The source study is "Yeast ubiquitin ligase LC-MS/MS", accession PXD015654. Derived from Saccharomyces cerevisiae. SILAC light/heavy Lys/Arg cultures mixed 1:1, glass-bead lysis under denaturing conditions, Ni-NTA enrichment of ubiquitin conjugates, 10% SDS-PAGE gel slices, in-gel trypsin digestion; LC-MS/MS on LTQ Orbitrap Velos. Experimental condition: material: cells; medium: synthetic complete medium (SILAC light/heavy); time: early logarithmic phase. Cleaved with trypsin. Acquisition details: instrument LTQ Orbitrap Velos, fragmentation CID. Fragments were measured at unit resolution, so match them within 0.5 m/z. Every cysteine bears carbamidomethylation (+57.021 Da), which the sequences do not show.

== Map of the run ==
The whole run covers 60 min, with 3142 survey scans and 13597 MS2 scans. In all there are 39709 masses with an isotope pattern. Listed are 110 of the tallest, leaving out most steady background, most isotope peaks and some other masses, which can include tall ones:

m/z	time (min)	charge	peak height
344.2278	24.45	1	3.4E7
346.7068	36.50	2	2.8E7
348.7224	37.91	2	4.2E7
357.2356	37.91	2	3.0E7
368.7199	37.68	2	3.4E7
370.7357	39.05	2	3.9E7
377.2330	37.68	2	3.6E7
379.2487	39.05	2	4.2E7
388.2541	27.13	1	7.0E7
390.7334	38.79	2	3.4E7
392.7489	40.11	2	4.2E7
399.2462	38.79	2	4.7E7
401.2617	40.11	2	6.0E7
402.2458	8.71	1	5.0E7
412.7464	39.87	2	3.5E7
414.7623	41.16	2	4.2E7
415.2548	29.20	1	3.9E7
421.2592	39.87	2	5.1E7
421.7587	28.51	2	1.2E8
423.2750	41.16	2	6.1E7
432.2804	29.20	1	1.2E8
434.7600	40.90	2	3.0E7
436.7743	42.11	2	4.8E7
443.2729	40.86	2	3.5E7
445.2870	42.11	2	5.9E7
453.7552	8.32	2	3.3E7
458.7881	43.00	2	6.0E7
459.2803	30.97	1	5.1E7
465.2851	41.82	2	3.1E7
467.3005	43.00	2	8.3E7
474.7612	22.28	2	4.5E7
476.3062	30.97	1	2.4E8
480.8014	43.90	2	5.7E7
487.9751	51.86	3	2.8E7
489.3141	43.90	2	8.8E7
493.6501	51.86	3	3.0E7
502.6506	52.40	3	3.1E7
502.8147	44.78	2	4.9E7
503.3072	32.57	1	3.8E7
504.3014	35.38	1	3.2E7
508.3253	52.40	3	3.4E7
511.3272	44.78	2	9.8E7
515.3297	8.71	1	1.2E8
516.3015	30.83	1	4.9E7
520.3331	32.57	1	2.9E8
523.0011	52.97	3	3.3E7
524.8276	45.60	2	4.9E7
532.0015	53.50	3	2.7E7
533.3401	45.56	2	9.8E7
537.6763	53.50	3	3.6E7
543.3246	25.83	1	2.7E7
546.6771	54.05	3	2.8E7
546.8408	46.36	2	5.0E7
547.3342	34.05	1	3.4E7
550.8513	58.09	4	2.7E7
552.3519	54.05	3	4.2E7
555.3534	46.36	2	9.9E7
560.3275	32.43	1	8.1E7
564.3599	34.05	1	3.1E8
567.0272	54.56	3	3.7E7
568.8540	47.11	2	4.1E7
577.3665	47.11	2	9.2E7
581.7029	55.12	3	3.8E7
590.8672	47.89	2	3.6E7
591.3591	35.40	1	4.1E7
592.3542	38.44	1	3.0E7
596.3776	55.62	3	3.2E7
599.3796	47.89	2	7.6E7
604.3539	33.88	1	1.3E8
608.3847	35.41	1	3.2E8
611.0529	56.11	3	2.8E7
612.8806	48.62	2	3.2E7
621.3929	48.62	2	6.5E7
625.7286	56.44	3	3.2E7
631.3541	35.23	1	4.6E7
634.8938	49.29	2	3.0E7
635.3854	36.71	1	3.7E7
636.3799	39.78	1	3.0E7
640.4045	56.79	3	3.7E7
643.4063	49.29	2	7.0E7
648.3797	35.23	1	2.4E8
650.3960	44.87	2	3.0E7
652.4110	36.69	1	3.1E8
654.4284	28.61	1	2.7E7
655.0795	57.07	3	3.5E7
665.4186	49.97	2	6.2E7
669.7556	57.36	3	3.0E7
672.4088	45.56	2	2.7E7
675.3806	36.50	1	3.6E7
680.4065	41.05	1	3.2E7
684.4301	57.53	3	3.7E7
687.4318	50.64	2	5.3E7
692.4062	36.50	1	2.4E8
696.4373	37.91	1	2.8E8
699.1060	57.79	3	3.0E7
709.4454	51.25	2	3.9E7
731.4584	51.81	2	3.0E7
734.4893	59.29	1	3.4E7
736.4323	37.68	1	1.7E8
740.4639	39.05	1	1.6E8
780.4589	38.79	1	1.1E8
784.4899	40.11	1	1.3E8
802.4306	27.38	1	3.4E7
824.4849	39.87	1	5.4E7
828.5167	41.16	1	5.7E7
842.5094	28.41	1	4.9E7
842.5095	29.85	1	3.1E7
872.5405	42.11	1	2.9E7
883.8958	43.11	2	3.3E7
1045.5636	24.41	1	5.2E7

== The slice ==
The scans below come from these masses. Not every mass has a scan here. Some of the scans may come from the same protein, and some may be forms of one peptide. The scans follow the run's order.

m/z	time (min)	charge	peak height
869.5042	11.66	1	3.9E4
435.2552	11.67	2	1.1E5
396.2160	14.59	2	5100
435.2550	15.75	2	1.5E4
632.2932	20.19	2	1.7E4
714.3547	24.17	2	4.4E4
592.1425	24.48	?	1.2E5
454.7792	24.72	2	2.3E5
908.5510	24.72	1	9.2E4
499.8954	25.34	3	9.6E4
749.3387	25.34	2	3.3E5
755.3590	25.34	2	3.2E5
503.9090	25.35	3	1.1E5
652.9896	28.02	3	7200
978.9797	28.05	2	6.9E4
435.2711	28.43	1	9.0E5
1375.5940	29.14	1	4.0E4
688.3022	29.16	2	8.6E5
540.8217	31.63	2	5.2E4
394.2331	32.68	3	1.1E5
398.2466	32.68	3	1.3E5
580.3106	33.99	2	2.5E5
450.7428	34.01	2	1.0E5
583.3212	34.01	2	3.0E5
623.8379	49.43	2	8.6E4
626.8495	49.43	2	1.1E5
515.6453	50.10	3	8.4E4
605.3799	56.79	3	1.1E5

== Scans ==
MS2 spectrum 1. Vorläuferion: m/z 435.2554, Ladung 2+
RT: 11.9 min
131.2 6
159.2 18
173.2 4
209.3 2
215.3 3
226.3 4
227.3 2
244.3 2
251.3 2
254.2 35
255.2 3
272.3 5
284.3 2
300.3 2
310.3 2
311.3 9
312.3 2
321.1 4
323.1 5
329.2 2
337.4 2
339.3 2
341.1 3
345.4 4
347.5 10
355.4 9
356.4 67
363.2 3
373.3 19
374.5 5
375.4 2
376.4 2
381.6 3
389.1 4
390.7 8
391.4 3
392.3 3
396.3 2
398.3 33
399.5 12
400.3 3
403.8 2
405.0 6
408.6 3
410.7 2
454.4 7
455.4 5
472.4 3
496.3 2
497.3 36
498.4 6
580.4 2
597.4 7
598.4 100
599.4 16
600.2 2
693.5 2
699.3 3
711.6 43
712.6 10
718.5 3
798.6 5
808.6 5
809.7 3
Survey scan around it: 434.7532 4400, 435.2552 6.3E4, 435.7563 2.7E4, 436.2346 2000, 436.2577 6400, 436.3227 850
Assignment: ASITVSGTK(+6) (confidence 99%)
Protein: RNA-binding protein SRO9 (SRO9, P25567)
Peak assignments: 131.2 = a2; 159.2 = b2; 244.3 = a3; 254.2 = y2 or b3-H2O; 272.3 = b3; 311.3 = y3; 347.5 = y7-H2O++; 355.4 = b4-H2O; 356.4 = y7++; 373.3 = b4; 374.5 = b4 isotope; 398.3 = y4; 399.5 = y4 isotope; 454.4 = b5-H2O; 472.4 = b5; 497.3 = y5; 498.4 = y5 isotope; 598.4 = y6; 599.4 = y6 isotope; 711.6 = y7; 712.6 = y7 isotope; 798.6 = y8

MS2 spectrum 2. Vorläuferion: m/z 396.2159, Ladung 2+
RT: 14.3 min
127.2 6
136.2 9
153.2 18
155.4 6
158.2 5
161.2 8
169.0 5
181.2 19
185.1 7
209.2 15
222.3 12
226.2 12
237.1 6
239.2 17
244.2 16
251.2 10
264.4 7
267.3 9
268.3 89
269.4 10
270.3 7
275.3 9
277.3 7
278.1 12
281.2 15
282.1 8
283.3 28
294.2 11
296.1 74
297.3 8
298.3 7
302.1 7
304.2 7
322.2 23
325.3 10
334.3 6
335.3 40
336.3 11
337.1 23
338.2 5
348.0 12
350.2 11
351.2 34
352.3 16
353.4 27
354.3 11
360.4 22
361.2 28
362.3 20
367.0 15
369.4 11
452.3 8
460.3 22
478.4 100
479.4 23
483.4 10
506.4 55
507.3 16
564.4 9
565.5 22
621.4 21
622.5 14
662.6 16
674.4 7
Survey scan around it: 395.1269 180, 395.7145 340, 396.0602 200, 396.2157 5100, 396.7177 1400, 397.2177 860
Assignment: EPSPLDK(+6) (confidence 99%)
Protein: RNA-binding protein SRO9 (SRO9, P25567)
Peak assignments: 136.2 = y1-NH3; 153.2 = y1; 209.2 = b2-H2O; 268.3 = y2; 296.1 = b3-H2O; 478.4 = y4; 479.4 = y4 isotope; 506.4 = b5-H2O; 507.3 = b5-H2O isotope; 565.5 = y5; 621.4 = b6-H2O; 662.6 = y6

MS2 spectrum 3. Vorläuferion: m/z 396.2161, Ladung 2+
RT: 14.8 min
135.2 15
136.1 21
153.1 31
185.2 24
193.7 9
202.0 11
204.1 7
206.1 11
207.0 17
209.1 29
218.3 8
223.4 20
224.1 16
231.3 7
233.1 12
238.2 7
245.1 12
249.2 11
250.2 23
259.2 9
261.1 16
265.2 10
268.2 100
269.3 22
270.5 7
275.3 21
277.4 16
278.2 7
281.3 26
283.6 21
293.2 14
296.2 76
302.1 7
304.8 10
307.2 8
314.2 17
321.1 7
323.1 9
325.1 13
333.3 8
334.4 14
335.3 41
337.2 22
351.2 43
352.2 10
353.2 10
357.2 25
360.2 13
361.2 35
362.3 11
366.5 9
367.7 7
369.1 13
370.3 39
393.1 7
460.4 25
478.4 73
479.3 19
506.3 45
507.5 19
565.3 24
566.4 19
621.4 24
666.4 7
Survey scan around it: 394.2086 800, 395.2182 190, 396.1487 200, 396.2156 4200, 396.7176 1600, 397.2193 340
The same precursor as scan 2. The peaks in common include scan 2's y1, y2, y4 and y5.
Assignment: EPSPLDK(+6) (confidence 98%)
Protein: RNA-binding protein SRO9 (SRO9, P25567)
Peak assignments: 135.2 = y1-H2O; 136.1 = y1-NH3; 153.1 = y1; 209.1 = b2-H2O; 268.2 = y2; 296.2 = b3-H2O; 314.2 = b3; 393.1 = b4-H2O; 478.4 = y4; 479.3 = y4 isotope; 506.3 = b5-H2O; 507.5 = b5-H2O isotope; 565.3 = y5; 621.4 = b6-H2O

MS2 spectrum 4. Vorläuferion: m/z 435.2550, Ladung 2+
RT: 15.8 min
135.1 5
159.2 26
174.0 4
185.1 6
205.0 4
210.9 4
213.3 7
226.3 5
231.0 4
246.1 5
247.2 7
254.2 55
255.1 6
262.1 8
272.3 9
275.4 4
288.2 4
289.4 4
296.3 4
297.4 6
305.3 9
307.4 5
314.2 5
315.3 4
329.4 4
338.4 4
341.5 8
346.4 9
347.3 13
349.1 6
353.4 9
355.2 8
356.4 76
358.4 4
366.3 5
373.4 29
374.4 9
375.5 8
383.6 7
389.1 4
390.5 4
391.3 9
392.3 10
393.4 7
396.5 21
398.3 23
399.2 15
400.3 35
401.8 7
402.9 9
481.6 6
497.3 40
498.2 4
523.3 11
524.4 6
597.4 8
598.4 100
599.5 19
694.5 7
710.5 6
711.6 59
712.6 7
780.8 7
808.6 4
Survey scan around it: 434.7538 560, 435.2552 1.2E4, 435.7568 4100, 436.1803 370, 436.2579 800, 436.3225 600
The same precursor as scan 1, but 4 min later. Recurring here: scan 1's b2, b3, b4, y4, y5, y6, y7 and y7++.
Assignment: ASITVSGTK(+6) (confidence 98%)
Protein: RNA-binding protein SRO9 (SRO9, P25567)
Peak assignments: 135.1 = y1-H2O; 159.2 = b2; 254.2 = y2; 272.3 = b3; 347.3 = y7-H2O++; 355.2 = b4-H2O; 356.4 = y7++; 373.4 = b4; 374.4 = b4 isotope; 398.3 = y4; 497.3 = y5; 498.2 = y5 isotope; 598.4 = y6; 599.5 = y6 isotope; 694.5 = y7-NH3; 711.6 = y7; 712.6 = y7 isotope

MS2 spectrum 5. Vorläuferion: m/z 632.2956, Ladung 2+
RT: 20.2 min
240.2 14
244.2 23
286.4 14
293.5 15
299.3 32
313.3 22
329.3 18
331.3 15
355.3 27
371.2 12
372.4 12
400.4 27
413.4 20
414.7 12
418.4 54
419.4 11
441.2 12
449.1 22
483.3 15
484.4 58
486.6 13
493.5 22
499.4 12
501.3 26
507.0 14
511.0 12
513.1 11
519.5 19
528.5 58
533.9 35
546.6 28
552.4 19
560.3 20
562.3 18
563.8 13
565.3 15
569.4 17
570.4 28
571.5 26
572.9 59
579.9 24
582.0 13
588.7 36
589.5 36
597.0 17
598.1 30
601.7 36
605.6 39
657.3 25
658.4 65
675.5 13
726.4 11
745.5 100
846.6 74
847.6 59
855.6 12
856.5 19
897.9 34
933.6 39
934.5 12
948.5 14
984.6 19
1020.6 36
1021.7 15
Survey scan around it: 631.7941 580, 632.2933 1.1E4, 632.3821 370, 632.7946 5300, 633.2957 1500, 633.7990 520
Assignment: TAASSTSSSNANR(+10) (confidence 99%)
Protein: RNA-binding protein SRO9 (SRO9, P25567)
Peak assignments: 244.2 = b3; 299.3 = y2; 313.3 = b4-H2O; 331.3 = b4; 400.4 = b5-H2O; 418.4 = b5; 419.4 = b5 isotope; 484.4 = y4; 501.3 = b6-H2O; 511.0 = y10++; 519.5 = b6; 546.6 = y11++; 582.0 = y12++; 658.4 = y6; 675.5 = b8-H2O; 745.5 = y7; 846.6 = y8; 933.6 = y9; 934.5 = y9 isotope; 948.5 = b11-NH3; 1020.6 = y10; 1021.7 = y10 isotope

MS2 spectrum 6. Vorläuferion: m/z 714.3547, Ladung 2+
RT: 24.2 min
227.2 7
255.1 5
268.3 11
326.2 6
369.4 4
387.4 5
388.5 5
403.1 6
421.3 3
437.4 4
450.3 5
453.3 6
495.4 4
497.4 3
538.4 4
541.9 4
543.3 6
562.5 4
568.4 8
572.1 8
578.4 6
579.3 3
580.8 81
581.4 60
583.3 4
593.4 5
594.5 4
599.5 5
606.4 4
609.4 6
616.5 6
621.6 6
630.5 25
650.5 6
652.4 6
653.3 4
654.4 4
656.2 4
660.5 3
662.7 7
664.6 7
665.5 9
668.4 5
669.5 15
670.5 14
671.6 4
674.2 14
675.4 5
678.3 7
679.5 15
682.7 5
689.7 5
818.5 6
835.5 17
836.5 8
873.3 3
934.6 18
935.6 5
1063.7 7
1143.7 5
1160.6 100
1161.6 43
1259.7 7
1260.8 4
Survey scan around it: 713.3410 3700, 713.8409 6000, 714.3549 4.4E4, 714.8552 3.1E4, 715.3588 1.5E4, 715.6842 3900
Assignment: APVPEVQEQESSK (confidence 99%)
Protein: RNA-binding protein SRO9 (SRO9, P25567)
Peak assignments: 268.3 = b3; 450.3 = y4; 578.4 = y5; 580.8 = y10++; 593.4 = b6; 630.5 = y11++; 818.5 = y7-NH3; 835.5 = y7; 836.5 = y7 isotope; 934.6 = y8; 935.6 = y8 isotope; 1063.7 = y9; 1143.7 = y10-NH3; 1160.6 = y10; 1161.6 = y10 isotope; 1259.7 = y11; 1260.8 = y11 isotope

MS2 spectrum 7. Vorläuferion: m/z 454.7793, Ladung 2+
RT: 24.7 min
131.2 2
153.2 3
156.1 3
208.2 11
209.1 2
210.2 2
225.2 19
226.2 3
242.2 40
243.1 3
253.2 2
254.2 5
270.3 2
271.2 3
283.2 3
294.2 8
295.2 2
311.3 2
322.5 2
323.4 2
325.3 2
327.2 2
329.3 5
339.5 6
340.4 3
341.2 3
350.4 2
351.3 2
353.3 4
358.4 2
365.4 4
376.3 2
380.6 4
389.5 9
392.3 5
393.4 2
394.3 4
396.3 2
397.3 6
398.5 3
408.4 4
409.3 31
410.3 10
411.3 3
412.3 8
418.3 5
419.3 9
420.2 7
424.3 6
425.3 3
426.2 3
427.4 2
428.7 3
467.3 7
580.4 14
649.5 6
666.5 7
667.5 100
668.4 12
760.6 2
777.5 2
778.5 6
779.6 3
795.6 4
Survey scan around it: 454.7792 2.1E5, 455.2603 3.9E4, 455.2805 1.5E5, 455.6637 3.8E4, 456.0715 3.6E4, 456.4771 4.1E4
Assignment: LQSINVTK(+6) (confidence 99%)
Protein: Carbamoyl phosphate synthase arginine-specific small chain (CPA1, P07258)
Peak assignments: 153.2 = y1; 225.2 = b2-NH3; 242.2 = b2; 254.2 = y2; 311.3 = b3-H2O; 329.3 = b3; 353.3 = y3; 389.5 = y7-H2O++; 424.3 = b4-H2O; 467.3 = y4; 580.4 = y5; 649.5 = y6-H2O; 667.5 = y6; 668.4 = y6 isotope; 777.5 = y7-H2O; 778.5 = y7-NH3; 779.6 = y7-NH3 isotope

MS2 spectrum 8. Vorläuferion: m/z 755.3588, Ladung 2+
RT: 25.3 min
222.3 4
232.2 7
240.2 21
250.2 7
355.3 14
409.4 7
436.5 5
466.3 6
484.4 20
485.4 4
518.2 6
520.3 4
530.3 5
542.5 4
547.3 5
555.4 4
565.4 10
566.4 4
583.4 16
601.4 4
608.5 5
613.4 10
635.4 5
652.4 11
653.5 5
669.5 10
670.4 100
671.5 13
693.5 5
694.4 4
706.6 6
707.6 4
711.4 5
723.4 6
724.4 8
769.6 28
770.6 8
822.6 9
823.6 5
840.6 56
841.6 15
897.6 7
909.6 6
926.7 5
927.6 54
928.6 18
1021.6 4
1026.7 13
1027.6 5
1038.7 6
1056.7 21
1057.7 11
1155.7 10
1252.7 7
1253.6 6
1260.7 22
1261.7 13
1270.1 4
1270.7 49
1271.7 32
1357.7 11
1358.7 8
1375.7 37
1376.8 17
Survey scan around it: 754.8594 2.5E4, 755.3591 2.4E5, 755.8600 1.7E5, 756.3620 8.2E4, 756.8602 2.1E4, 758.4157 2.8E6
Assignment: K(+6)DGFESAVGEEDSK(+6) (confidence 99%)
Protein: RNA-binding protein SRO9 (SRO9, P25567)
Peak assignments: 232.2 = b2-H2O; 240.2 = y2; 250.2 = b2; 355.3 = y3; 436.5 = b4-H2O; 466.3 = y4-H2O; 484.4 = y4; 485.4 = y4 isotope; 555.4 = a5; 565.4 = b5-H2O; 583.4 = b5; 613.4 = y5; 652.4 = b6-H2O or y6-H2O; 670.4 = y6 or b6; 723.4 = b7-H2O; 724.4 = b7-NH3; 769.6 = y7; 770.6 = y7 isotope; 822.6 = b8-H2O or y8-H2O; 840.6 = y8; 841.6 = y8 isotope; 897.6 = b9; 909.6 = y9-H2O; 927.6 = y9; 928.6 = y9 isotope; 1026.7 = b10; 1027.6 = b10 isotope; 1038.7 = y10-H2O; 1056.7 = y10; 1057.7 = y10 isotope; 1155.7 = b11; 1252.7 = b12-H2O; 1260.7 = y12; 1261.7 = y12 isotope; 1270.7 = b12; 1271.7 = b12 isotope; 1357.7 = b13; 1375.7 = y13; 1376.8 = y13 isotope

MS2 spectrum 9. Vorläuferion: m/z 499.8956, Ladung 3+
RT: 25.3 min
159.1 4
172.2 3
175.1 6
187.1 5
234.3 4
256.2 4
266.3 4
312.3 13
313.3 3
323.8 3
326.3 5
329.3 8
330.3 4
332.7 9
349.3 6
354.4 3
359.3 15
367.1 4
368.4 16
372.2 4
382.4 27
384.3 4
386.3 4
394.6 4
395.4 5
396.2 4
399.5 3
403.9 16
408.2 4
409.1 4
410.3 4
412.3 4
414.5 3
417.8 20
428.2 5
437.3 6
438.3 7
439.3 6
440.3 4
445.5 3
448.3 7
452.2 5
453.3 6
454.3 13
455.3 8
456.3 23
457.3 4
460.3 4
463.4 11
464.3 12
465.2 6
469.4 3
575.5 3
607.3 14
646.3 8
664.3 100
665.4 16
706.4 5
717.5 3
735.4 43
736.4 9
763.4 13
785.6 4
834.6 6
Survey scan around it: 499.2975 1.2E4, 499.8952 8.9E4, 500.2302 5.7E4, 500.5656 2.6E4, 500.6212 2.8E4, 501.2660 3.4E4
Assignment: KDGFESAVGEEDSK (confidence 99%)
Protein: RNA-binding protein SRO9 (SRO9, P25567)
Peak assignments: 332.7 = b6++ or y6++; 349.3 = y3; 359.3 = b7-H2O++; 368.4 = b7++; 382.4 = y7++; 417.8 = y8++ or b8++; 448.3 = b4; 575.5 = b11++; 607.3 = y5; 646.3 = b6-H2O or y6-H2O; 664.3 = y6 or b6; 735.4 = b7; 736.4 = b7 isotope; 763.4 = y7

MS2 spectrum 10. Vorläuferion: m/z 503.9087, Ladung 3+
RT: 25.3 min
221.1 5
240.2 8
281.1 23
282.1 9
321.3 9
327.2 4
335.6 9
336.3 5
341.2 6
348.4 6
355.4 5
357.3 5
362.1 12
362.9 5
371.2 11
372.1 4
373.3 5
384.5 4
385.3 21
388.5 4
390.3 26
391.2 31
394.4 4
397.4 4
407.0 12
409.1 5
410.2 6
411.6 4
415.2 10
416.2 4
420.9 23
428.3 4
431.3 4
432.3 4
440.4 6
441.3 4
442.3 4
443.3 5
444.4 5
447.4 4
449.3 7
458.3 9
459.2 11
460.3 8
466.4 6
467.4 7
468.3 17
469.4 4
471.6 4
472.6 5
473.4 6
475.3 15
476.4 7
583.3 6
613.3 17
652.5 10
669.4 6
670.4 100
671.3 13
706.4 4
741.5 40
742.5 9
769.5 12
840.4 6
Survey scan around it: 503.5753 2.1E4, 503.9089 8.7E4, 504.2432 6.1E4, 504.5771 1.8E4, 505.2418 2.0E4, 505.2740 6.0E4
The same neutral mass as scan 8, at another charge and at about the same time. The peaks in common include scan 8's b5, y2, y3, y5 and y7.
Assignment: K(+6)DGFESAVGEEDSK(+6) (confidence 99%)
Protein: RNA-binding protein SRO9 (SRO9, P25567)
Peak assignments: 240.2 = y2; 335.6 = y6++ or b6++; 355.4 = y3; 371.2 = b7++; 385.3 = y7++; 420.9 = y8++ or b8++; 449.3 = b9++; 583.3 = b5; 613.3 = y5; 652.5 = b6-H2O or y6-H2O; 670.4 = y6 or b6; 741.5 = b7; 742.5 = b7 isotope; 769.5 = y7

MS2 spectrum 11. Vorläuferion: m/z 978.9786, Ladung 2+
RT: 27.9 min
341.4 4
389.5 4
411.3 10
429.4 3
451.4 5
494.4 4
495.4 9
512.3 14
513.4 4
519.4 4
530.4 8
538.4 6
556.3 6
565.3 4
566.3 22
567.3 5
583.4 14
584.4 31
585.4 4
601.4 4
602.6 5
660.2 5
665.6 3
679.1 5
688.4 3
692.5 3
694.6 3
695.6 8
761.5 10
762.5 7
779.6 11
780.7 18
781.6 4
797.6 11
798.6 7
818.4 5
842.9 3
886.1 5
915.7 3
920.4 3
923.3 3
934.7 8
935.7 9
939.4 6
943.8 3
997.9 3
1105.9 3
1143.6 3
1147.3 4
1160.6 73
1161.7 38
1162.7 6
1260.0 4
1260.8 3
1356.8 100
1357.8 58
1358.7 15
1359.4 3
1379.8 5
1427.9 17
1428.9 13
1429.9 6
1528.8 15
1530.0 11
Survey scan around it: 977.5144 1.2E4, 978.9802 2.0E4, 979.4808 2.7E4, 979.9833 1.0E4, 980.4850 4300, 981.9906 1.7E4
Against scan 6, the neutral mass is about 529.25 Da heavier. Recurring here: scan 6's y8 and y10. Moved by the same mass: that scan's b3 to 797.6 (b9 here).
Assignment: AANTATAPVPEVQEQESSK (confidence 90%)
Protein: RNA-binding protein SRO9 (SRO9, P25567)
Peak assignments: 341.4 = b4-NH3; 411.3 = b5-H2O; 429.4 = b5; 512.3 = b6-H2O; 530.4 = b6; 583.4 = b7-H2O; 584.4 = b7-NH3; 585.4 = b7-NH3 isotope; 601.4 = b7; 679.1 = y12++; 779.6 = b9-H2O; 780.7 = b9-NH3; 781.6 = b9-NH3 isotope; 797.6 = b9; 798.6 = b9 isotope; 818.4 = y7-NH3; 934.7 = y8; 1143.6 = y10-NH3; 1160.6 = y10; 1161.7 = y10 isotope; 1356.8 = y12; 1357.8 = y12 isotope; 1379.8 = b14; 1427.9 = y13; 1428.9 = y13 isotope; 1528.8 = y14; 1530.0 = y14 isotope

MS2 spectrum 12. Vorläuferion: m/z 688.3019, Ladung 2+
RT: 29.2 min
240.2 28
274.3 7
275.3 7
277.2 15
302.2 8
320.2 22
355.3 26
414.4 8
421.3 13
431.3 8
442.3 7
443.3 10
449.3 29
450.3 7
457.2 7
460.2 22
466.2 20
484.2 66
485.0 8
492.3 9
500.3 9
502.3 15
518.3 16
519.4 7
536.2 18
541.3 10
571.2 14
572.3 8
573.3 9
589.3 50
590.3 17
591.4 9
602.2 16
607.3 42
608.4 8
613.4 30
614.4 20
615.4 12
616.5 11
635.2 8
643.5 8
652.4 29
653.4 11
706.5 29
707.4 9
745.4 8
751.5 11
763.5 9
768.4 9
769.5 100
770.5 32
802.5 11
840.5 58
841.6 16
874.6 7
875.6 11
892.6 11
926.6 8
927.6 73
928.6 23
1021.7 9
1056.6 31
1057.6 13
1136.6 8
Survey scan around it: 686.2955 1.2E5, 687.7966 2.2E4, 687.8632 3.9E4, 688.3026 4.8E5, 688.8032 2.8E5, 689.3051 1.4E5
Against scan 8, the neutral mass is about 134.11 Da lighter. Shared peaks include that scan's y2, y3, y4, y5, y7, y8, y9 and y10. Shifted by that mass: that scan's b5 to 449.3 (b4 here), b9 to 763.5 (b8 here), b10 to 892.6 (b9 here), b12 to 1136.6 (b11 here).
Assignment: DGFESAVGEEDSK(+6) (confidence 99%)
Protein: RNA-binding protein SRO9 (SRO9, P25567)
Peak assignments: 240.2 = y2; 302.2 = b3-H2O; 320.2 = b3; 355.3 = y3; 421.3 = a4; 431.3 = b4-H2O; 449.3 = b4; 450.3 = b4 isotope; 484.2 = y4; 518.3 = b5-H2O; 519.4 = b5-H2O isotope; 536.2 = b5; 589.3 = b6-H2O; 590.3 = b6-H2O isotope; 607.3 = b6; 608.4 = b6 isotope; 613.4 = y5; 652.4 = y6-H2O; 706.5 = b7; 707.4 = b7 isotope; 745.4 = b8-H2O; 763.5 = b8; 769.5 = y7; 770.5 = y7 isotope; 840.5 = y8; 841.6 = y8 isotope; 874.6 = b9-H2O; 892.6 = b9; 927.6 = y9; 928.6 = y9 isotope; 1056.6 = y10; 1057.6 = y10 isotope; 1136.6 = b11

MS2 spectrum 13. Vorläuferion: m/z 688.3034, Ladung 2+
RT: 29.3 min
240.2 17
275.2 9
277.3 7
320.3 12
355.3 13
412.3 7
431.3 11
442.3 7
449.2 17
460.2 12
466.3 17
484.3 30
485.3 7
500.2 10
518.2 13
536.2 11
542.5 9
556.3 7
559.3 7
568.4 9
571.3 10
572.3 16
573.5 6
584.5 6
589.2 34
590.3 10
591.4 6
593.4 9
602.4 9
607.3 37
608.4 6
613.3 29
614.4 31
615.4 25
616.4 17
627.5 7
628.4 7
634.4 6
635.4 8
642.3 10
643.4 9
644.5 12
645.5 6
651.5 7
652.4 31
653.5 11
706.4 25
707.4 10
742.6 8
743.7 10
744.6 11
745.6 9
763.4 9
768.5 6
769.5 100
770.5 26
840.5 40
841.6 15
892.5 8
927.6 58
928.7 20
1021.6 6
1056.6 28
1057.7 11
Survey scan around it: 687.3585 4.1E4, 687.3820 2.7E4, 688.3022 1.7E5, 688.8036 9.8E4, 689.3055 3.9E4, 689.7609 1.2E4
Same precursor as scan 12 and at about the same time. The peaks in common include scan 12's y2, y3, y4, y5, y7, y8, y9 and y10.
Assignment: DGFESAVGEEDSK(+6) (confidence 99%)
Protein: RNA-binding protein SRO9 (SRO9, P25567)
Peak assignments: 240.2 = y2; 320.3 = b3; 355.3 = y3; 431.3 = b4-H2O; 449.2 = b4; 466.3 = y4-H2O; 484.3 = y4; 485.3 = y4 isotope; 518.2 = b5-H2O; 536.2 = b5; 602.4 = y11++; 607.3 = b6; 608.4 = b6 isotope; 613.3 = y5; 706.4 = b7; 707.4 = b7 isotope; 763.4 = b8; 769.5 = y7; 770.5 = y7 isotope; 840.5 = y8; 841.6 = y8 isotope; 892.5 = b9; 927.6 = y9; 928.7 = y9 isotope; 1021.6 = b10; 1056.6 = y10; 1057.7 = y10 isotope

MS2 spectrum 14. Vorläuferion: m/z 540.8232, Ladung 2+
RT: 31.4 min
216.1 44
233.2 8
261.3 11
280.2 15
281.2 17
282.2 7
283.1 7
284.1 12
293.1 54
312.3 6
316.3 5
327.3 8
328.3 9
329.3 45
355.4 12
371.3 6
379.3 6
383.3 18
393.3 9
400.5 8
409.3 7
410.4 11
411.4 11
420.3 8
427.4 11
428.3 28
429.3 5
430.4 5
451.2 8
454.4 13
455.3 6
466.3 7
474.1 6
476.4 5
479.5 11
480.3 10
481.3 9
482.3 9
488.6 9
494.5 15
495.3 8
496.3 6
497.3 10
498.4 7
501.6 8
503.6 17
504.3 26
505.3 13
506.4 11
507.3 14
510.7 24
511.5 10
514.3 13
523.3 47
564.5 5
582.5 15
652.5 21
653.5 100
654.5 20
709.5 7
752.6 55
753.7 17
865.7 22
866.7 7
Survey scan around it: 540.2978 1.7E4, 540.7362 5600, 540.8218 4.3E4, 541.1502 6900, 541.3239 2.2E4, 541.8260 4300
Assignment: TNLVAQVTTK(+6) (confidence 99%)
Protein: Carbamoyl phosphate synthase arginine-specific small chain (CPA1, P07258)
Peak assignments: 216.1 = b2; 312.3 = b3-NH3; 327.3 = y6++; 329.3 = b3; 355.4 = y3; 400.5 = a4; 411.4 = b4-NH3; 428.3 = b4; 429.3 = b4 isotope; 454.4 = y4; 564.5 = y5-H2O; 582.5 = y5; 653.5 = y6; 654.5 = y6 isotope; 709.5 = b7-NH3; 752.6 = y7; 753.7 = y7 isotope; 865.7 = y8; 866.7 = y8 isotope

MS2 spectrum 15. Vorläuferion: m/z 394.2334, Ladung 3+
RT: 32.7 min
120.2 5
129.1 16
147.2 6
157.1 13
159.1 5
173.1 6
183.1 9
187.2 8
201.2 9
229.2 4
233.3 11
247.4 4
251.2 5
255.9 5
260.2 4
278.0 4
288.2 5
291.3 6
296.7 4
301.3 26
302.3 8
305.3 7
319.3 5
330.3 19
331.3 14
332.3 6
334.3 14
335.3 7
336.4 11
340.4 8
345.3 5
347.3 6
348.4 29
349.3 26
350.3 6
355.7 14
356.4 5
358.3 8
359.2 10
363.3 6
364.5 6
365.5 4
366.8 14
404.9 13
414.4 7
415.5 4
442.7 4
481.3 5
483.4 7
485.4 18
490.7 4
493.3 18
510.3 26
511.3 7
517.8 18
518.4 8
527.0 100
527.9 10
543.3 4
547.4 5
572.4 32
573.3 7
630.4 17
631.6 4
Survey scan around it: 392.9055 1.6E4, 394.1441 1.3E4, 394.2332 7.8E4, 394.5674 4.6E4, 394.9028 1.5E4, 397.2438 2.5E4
Assignment: KPFHVSALPGK (confidence 99%)
Protein: Carbamoyl phosphate synthase arginine-specific small chain (CPA1, P07258)
Peak assignments: 120.2 = imm. F; 129.1 = y1-H2O; 147.2 = y1; 301.3 = y3; 336.4 = y7++; 345.3 = a3; 404.9 = y8++; 414.4 = y4; 485.4 = y5; 493.3 = b4-NH3; 510.3 = b4; 511.3 = b4 isotope; 517.8 = b10++ or y10-H2O++; 527.0 = y10++; 572.4 = y6; 573.3 = y6 isotope

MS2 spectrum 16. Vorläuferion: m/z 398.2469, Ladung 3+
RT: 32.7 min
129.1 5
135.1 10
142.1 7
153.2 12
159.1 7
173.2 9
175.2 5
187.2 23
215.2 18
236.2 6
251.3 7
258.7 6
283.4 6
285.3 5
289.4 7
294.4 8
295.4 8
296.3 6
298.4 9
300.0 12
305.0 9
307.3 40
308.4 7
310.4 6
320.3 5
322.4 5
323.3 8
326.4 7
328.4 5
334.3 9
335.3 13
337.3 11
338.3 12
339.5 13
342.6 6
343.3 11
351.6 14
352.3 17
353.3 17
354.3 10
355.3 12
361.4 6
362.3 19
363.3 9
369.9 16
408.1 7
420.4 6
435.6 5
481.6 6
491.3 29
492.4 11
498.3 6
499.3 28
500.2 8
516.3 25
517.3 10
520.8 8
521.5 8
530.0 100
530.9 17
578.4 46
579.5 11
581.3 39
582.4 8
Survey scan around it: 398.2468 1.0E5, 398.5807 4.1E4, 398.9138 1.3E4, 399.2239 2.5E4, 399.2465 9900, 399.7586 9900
Assignment: K(+6)PFHVSALPGK(+6) (confidence 99%)
Protein: Carbamoyl phosphate synthase arginine-specific small chain (CPA1, P07258)
Peak assignments: 135.1 = y1-H2O; 153.2 = y1; 215.2 = b2-NH3; 307.3 = y3; 339.5 = y7++; 420.4 = y4; 491.3 = y5; 498.3 = b4-H2O; 499.3 = b4-NH3; 500.2 = b4-NH3 isotope; 516.3 = b4; 517.3 = b4 isotope; 530.0 = y10++; 578.4 = y6; 579.5 = y6 isotope

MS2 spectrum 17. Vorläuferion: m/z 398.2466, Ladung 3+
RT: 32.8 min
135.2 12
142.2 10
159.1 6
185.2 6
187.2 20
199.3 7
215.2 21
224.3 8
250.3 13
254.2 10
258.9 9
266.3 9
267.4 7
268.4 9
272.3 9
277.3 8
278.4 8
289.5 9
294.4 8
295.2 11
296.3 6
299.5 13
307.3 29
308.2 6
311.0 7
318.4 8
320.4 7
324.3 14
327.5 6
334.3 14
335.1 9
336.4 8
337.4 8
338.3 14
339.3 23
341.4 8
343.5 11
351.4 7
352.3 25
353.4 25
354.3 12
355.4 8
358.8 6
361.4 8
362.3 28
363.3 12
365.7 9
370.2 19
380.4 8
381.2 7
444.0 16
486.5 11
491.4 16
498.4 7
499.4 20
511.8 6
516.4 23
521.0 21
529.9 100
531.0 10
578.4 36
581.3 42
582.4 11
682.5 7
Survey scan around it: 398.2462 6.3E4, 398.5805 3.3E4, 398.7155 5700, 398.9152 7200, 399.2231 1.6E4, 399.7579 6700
Same precursor as scan 16 and at about the same time. Shared peaks include scan 16's b4, y3, y5, y6, y7++ and y10++.
Assignment: K(+6)PFHVSALPGK(+6) (confidence 98%)
Protein: Carbamoyl phosphate synthase arginine-specific small chain (CPA1, P07258)
Peak assignments: 135.2 = y1-H2O; 215.2 = b2-NH3; 258.9 = b4++ or b7+++; 307.3 = y3; 339.3 = y7++; 361.4 = b3-H2O; 362.3 = b3-NH3; 444.0 = b8++; 491.4 = y5; 498.4 = b4-H2O; 499.4 = b4-NH3; 516.4 = b4; 521.0 = b10++ or y10-H2O++; 529.9 = y10++; 578.4 = y6

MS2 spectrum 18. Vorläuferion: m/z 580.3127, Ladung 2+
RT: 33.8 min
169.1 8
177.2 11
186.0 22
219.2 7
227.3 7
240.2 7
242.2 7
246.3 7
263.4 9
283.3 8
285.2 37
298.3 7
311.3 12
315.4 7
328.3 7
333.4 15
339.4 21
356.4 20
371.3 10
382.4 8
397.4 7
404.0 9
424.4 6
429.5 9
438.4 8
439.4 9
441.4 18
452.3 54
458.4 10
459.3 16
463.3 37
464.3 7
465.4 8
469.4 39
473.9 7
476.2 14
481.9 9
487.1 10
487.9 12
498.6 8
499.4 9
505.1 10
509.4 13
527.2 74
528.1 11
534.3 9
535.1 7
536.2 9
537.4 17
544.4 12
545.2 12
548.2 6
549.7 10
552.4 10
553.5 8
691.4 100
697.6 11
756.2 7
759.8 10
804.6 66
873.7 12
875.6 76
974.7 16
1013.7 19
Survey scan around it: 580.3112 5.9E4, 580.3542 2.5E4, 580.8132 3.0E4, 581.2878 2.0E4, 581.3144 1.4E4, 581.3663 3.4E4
Assignment: ANVALIDCGVK (confidence 99%)
Protein: Carbamoyl phosphate synthase arginine-specific small chain (CPA1, P07258)
Peak assignments: 169.1 = b2-NH3; 246.3 = y2; 285.2 = b3; 328.3 = a4; 339.4 = b4-NH3; 356.4 = b4; 438.4 = y8++; 441.4 = a5; 452.3 = b5-NH3; 463.3 = y4; 464.3 = y4 isotope; 469.4 = b5; 487.9 = y9++; 545.2 = y10++; 691.4 = y6; 697.6 = b7; 804.6 = y7; 875.6 = y8; 974.7 = y9; 1013.7 = b10

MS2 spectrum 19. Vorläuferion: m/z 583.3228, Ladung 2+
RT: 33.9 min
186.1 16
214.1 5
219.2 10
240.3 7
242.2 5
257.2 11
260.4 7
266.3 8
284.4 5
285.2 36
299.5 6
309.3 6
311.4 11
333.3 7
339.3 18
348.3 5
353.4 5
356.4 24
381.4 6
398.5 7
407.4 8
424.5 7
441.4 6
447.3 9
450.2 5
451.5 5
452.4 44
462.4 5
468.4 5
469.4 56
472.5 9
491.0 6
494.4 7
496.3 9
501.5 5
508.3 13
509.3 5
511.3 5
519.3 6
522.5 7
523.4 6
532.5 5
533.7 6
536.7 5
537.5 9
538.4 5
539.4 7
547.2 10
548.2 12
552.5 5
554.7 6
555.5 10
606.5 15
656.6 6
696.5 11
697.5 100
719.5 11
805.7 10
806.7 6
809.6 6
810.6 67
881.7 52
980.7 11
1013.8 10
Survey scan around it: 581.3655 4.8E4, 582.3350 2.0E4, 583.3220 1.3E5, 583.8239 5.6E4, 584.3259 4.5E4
Relative to scan 18, this peptide measures about 6.02 Da heavier. Shared peaks include that scan's b3, b4 and b10. Shifted by that mass, divided by the ion's charge: that scan's y6 to 697.5, y7 to 810.6, y8 to 881.7, y9 to 980.7, y9++ to 491.0.
Assignment: ANVALIDCGVK(+6) (confidence 99%)
Protein: Carbamoyl phosphate synthase arginine-specific small chain (CPA1, P07258)
Peak assignments: 186.1 = b2; 257.2 = a3; 285.2 = b3; 309.3 = y3; 339.3 = b4-NH3; 356.4 = b4; 452.4 = b5-NH3 or y4-NH3; 469.4 = y4 or b5; 491.0 = y9++; 548.2 = y10++; 697.5 = y6; 810.6 = y7; 881.7 = y8; 980.7 = y9; 1013.8 = b10

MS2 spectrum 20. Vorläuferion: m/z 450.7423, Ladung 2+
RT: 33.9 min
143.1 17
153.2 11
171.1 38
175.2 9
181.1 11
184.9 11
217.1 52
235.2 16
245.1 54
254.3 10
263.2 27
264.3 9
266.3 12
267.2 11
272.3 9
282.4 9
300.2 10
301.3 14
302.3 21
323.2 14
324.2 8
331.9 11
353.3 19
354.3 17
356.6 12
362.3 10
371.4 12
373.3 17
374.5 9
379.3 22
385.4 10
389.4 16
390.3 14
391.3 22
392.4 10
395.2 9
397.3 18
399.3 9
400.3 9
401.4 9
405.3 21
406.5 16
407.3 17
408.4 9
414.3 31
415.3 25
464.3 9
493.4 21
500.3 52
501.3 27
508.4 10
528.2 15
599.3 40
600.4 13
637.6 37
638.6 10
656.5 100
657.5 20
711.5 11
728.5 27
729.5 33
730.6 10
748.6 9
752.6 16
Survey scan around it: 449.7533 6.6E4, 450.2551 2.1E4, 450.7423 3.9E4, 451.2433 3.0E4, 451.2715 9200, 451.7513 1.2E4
Assignment: DEYNLLK(+6) (confidence 98%)
Protein: Carbamoyl phosphate synthase arginine-specific small chain (CPA1, P07258)
Peak assignments: 153.2 = y1; 217.1 = a2; 245.1 = b2; 266.3 = y2; 379.3 = y3; 493.4 = y4; 656.5 = y5; 657.5 = y5 isotope

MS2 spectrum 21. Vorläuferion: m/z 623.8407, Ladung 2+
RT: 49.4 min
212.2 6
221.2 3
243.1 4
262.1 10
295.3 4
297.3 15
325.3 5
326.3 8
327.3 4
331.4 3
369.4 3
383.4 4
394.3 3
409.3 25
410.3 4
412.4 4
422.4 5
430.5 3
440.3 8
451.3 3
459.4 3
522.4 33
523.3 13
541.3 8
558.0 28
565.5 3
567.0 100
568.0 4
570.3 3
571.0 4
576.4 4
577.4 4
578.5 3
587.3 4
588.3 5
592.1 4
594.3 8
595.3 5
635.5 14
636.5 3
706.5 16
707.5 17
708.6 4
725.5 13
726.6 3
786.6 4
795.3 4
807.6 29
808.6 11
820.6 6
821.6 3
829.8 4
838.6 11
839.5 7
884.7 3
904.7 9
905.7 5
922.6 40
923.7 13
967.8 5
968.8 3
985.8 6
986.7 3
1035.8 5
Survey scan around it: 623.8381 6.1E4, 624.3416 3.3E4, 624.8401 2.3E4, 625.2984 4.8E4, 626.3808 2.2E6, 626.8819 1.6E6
Assignment: GGPLDTAILFDK (confidence 99%)
Protein: Carbamoyl phosphate synthase arginine-specific small chain (CPA1, P07258)
Peak assignments: 212.2 = b3; 262.1 = y2; 297.3 = a4; 325.3 = b4; 409.3 = y3; 410.3 = y3 isotope; 412.4 = a5; 422.4 = b5-H2O; 440.3 = b5; 522.4 = y4; 541.3 = b6; 558.0 = y10-H2O++; 567.0 = y10++; 594.3 = b7-H2O; 635.5 = y5; 636.5 = y5 isotope; 706.5 = y6; 707.5 = b8-H2O; 708.6 = b8-H2O isotope; 725.5 = b8; 726.6 = b8 isotope; 807.6 = y7; 808.6 = y7 isotope; 820.6 = b9-H2O; 821.6 = b9-H2O isotope; 838.6 = b9; 839.5 = b9 isotope; 922.6 = y8; 923.7 = y8 isotope; 985.8 = b10; 986.7 = b10 isotope

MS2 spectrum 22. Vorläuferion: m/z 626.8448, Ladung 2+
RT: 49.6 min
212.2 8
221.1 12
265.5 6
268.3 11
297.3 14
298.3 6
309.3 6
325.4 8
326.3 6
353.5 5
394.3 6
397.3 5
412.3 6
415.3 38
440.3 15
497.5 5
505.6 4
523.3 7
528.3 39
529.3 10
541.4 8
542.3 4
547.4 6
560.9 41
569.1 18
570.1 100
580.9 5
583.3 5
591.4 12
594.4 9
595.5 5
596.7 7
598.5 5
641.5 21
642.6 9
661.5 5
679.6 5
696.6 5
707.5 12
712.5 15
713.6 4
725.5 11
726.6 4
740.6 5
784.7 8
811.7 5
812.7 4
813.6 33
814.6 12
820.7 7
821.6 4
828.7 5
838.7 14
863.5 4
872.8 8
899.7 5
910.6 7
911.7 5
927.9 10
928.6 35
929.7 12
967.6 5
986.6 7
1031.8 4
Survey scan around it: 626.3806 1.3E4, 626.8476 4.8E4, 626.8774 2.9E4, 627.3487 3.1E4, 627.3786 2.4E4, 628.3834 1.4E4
Relative to scan 21, the neutral mass is about 6.01 Da heavier. Recurring here: that scan's b3, b4, b5, b6 and b8. Moved by the same mass: scan 21's y2 to 268.3, y3 to 415.3, y4 to 528.3, y5 to 641.5, y6 to 712.5.
Assignment: GGPLDTAILFDK(+6) (confidence 99%)
Protein: Carbamoyl phosphate synthase arginine-specific small chain (CPA1, P07258)
Peak assignments: 212.2 = b3; 268.3 = y2; 297.3 = a4; 325.4 = b4; 397.3 = y3-H2O; 412.3 = a5; 415.3 = y3; 440.3 = b5; 523.3 = b6-H2O; 528.3 = y4; 529.3 = y4 isotope; 541.4 = b6; 560.9 = y10-H2O++; 570.1 = y10++; 594.4 = b7-H2O; 598.5 = y11++; 641.5 = y5; 642.6 = y5 isotope; 707.5 = b8-H2O; 712.5 = y6; 713.6 = y6 isotope; 725.5 = b8; 726.6 = b8 isotope; 813.6 = y7; 814.6 = y7 isotope; 910.6 = y8-H2O; 928.6 = y8; 929.7 = y8 isotope; 967.6 = b10-H2O

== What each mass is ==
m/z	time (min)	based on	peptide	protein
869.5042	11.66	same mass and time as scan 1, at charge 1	ASITVSGTK(+6)	SRO9
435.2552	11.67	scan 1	ASITVSGTK(+6)	SRO9
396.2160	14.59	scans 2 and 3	EPSPLDK(+6)	SRO9
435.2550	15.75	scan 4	ASITVSGTK(+6)	SRO9
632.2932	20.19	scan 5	TAASSTSSSNANR(+10)	SRO9
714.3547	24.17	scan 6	APVPEVQEQESSK	SRO9
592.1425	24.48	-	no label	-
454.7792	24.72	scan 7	LQSINVTK(+6)	CPA1
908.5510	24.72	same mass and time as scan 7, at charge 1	LQSINVTK(+6)	CPA1
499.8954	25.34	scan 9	KDGFESAVGEEDSK	SRO9
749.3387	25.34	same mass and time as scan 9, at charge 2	KDGFESAVGEEDSK	SRO9
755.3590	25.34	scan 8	K(+6)DGFESAVGEEDSK(+6)	SRO9
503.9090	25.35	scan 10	K(+6)DGFESAVGEEDSK(+6)	SRO9
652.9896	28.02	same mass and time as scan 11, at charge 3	AANTATAPVPEVQEQESSK	SRO9
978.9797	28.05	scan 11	AANTATAPVPEVQEQESSK	SRO9
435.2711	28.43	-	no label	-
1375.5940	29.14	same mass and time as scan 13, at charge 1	DGFESAVGEEDSK(+6)	SRO9
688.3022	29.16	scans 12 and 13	DGFESAVGEEDSK(+6)	SRO9
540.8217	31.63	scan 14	TNLVAQVTTK(+6)	CPA1
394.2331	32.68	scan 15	KPFHVSALPGK	CPA1
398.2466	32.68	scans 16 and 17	K(+6)PFHVSALPGK(+6)	CPA1
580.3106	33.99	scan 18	ANVALIDCGVK	CPA1
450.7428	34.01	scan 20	DEYNLLK(+6)	CPA1
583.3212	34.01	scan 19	ANVALIDCGVK(+6)	CPA1
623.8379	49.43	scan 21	GGPLDTAILFDK	CPA1
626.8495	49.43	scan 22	GGPLDTAILFDK(+6)	CPA1
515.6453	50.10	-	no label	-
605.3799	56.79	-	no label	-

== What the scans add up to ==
- Scans 1, 2, 3, 4, 5, 6, 8, 9, 10, 11, 12 and 13: 7 peptides of RNA-binding protein SRO9 (SRO9, P25567). These scans cover residues 7-25, 85-93, 114-126, 143-156 and 353-359 of its 434 residues.
- Scans 7, 14, 15, 16, 17, 18, 19, 20, 21 and 22: 6 peptides of Carbamoyl phosphate synthase arginine-specific small chain (CPA1, P07258). These scans cover residues 75-81, 161-181, 184-194, 354-365 and 396-403 of its 411 residues.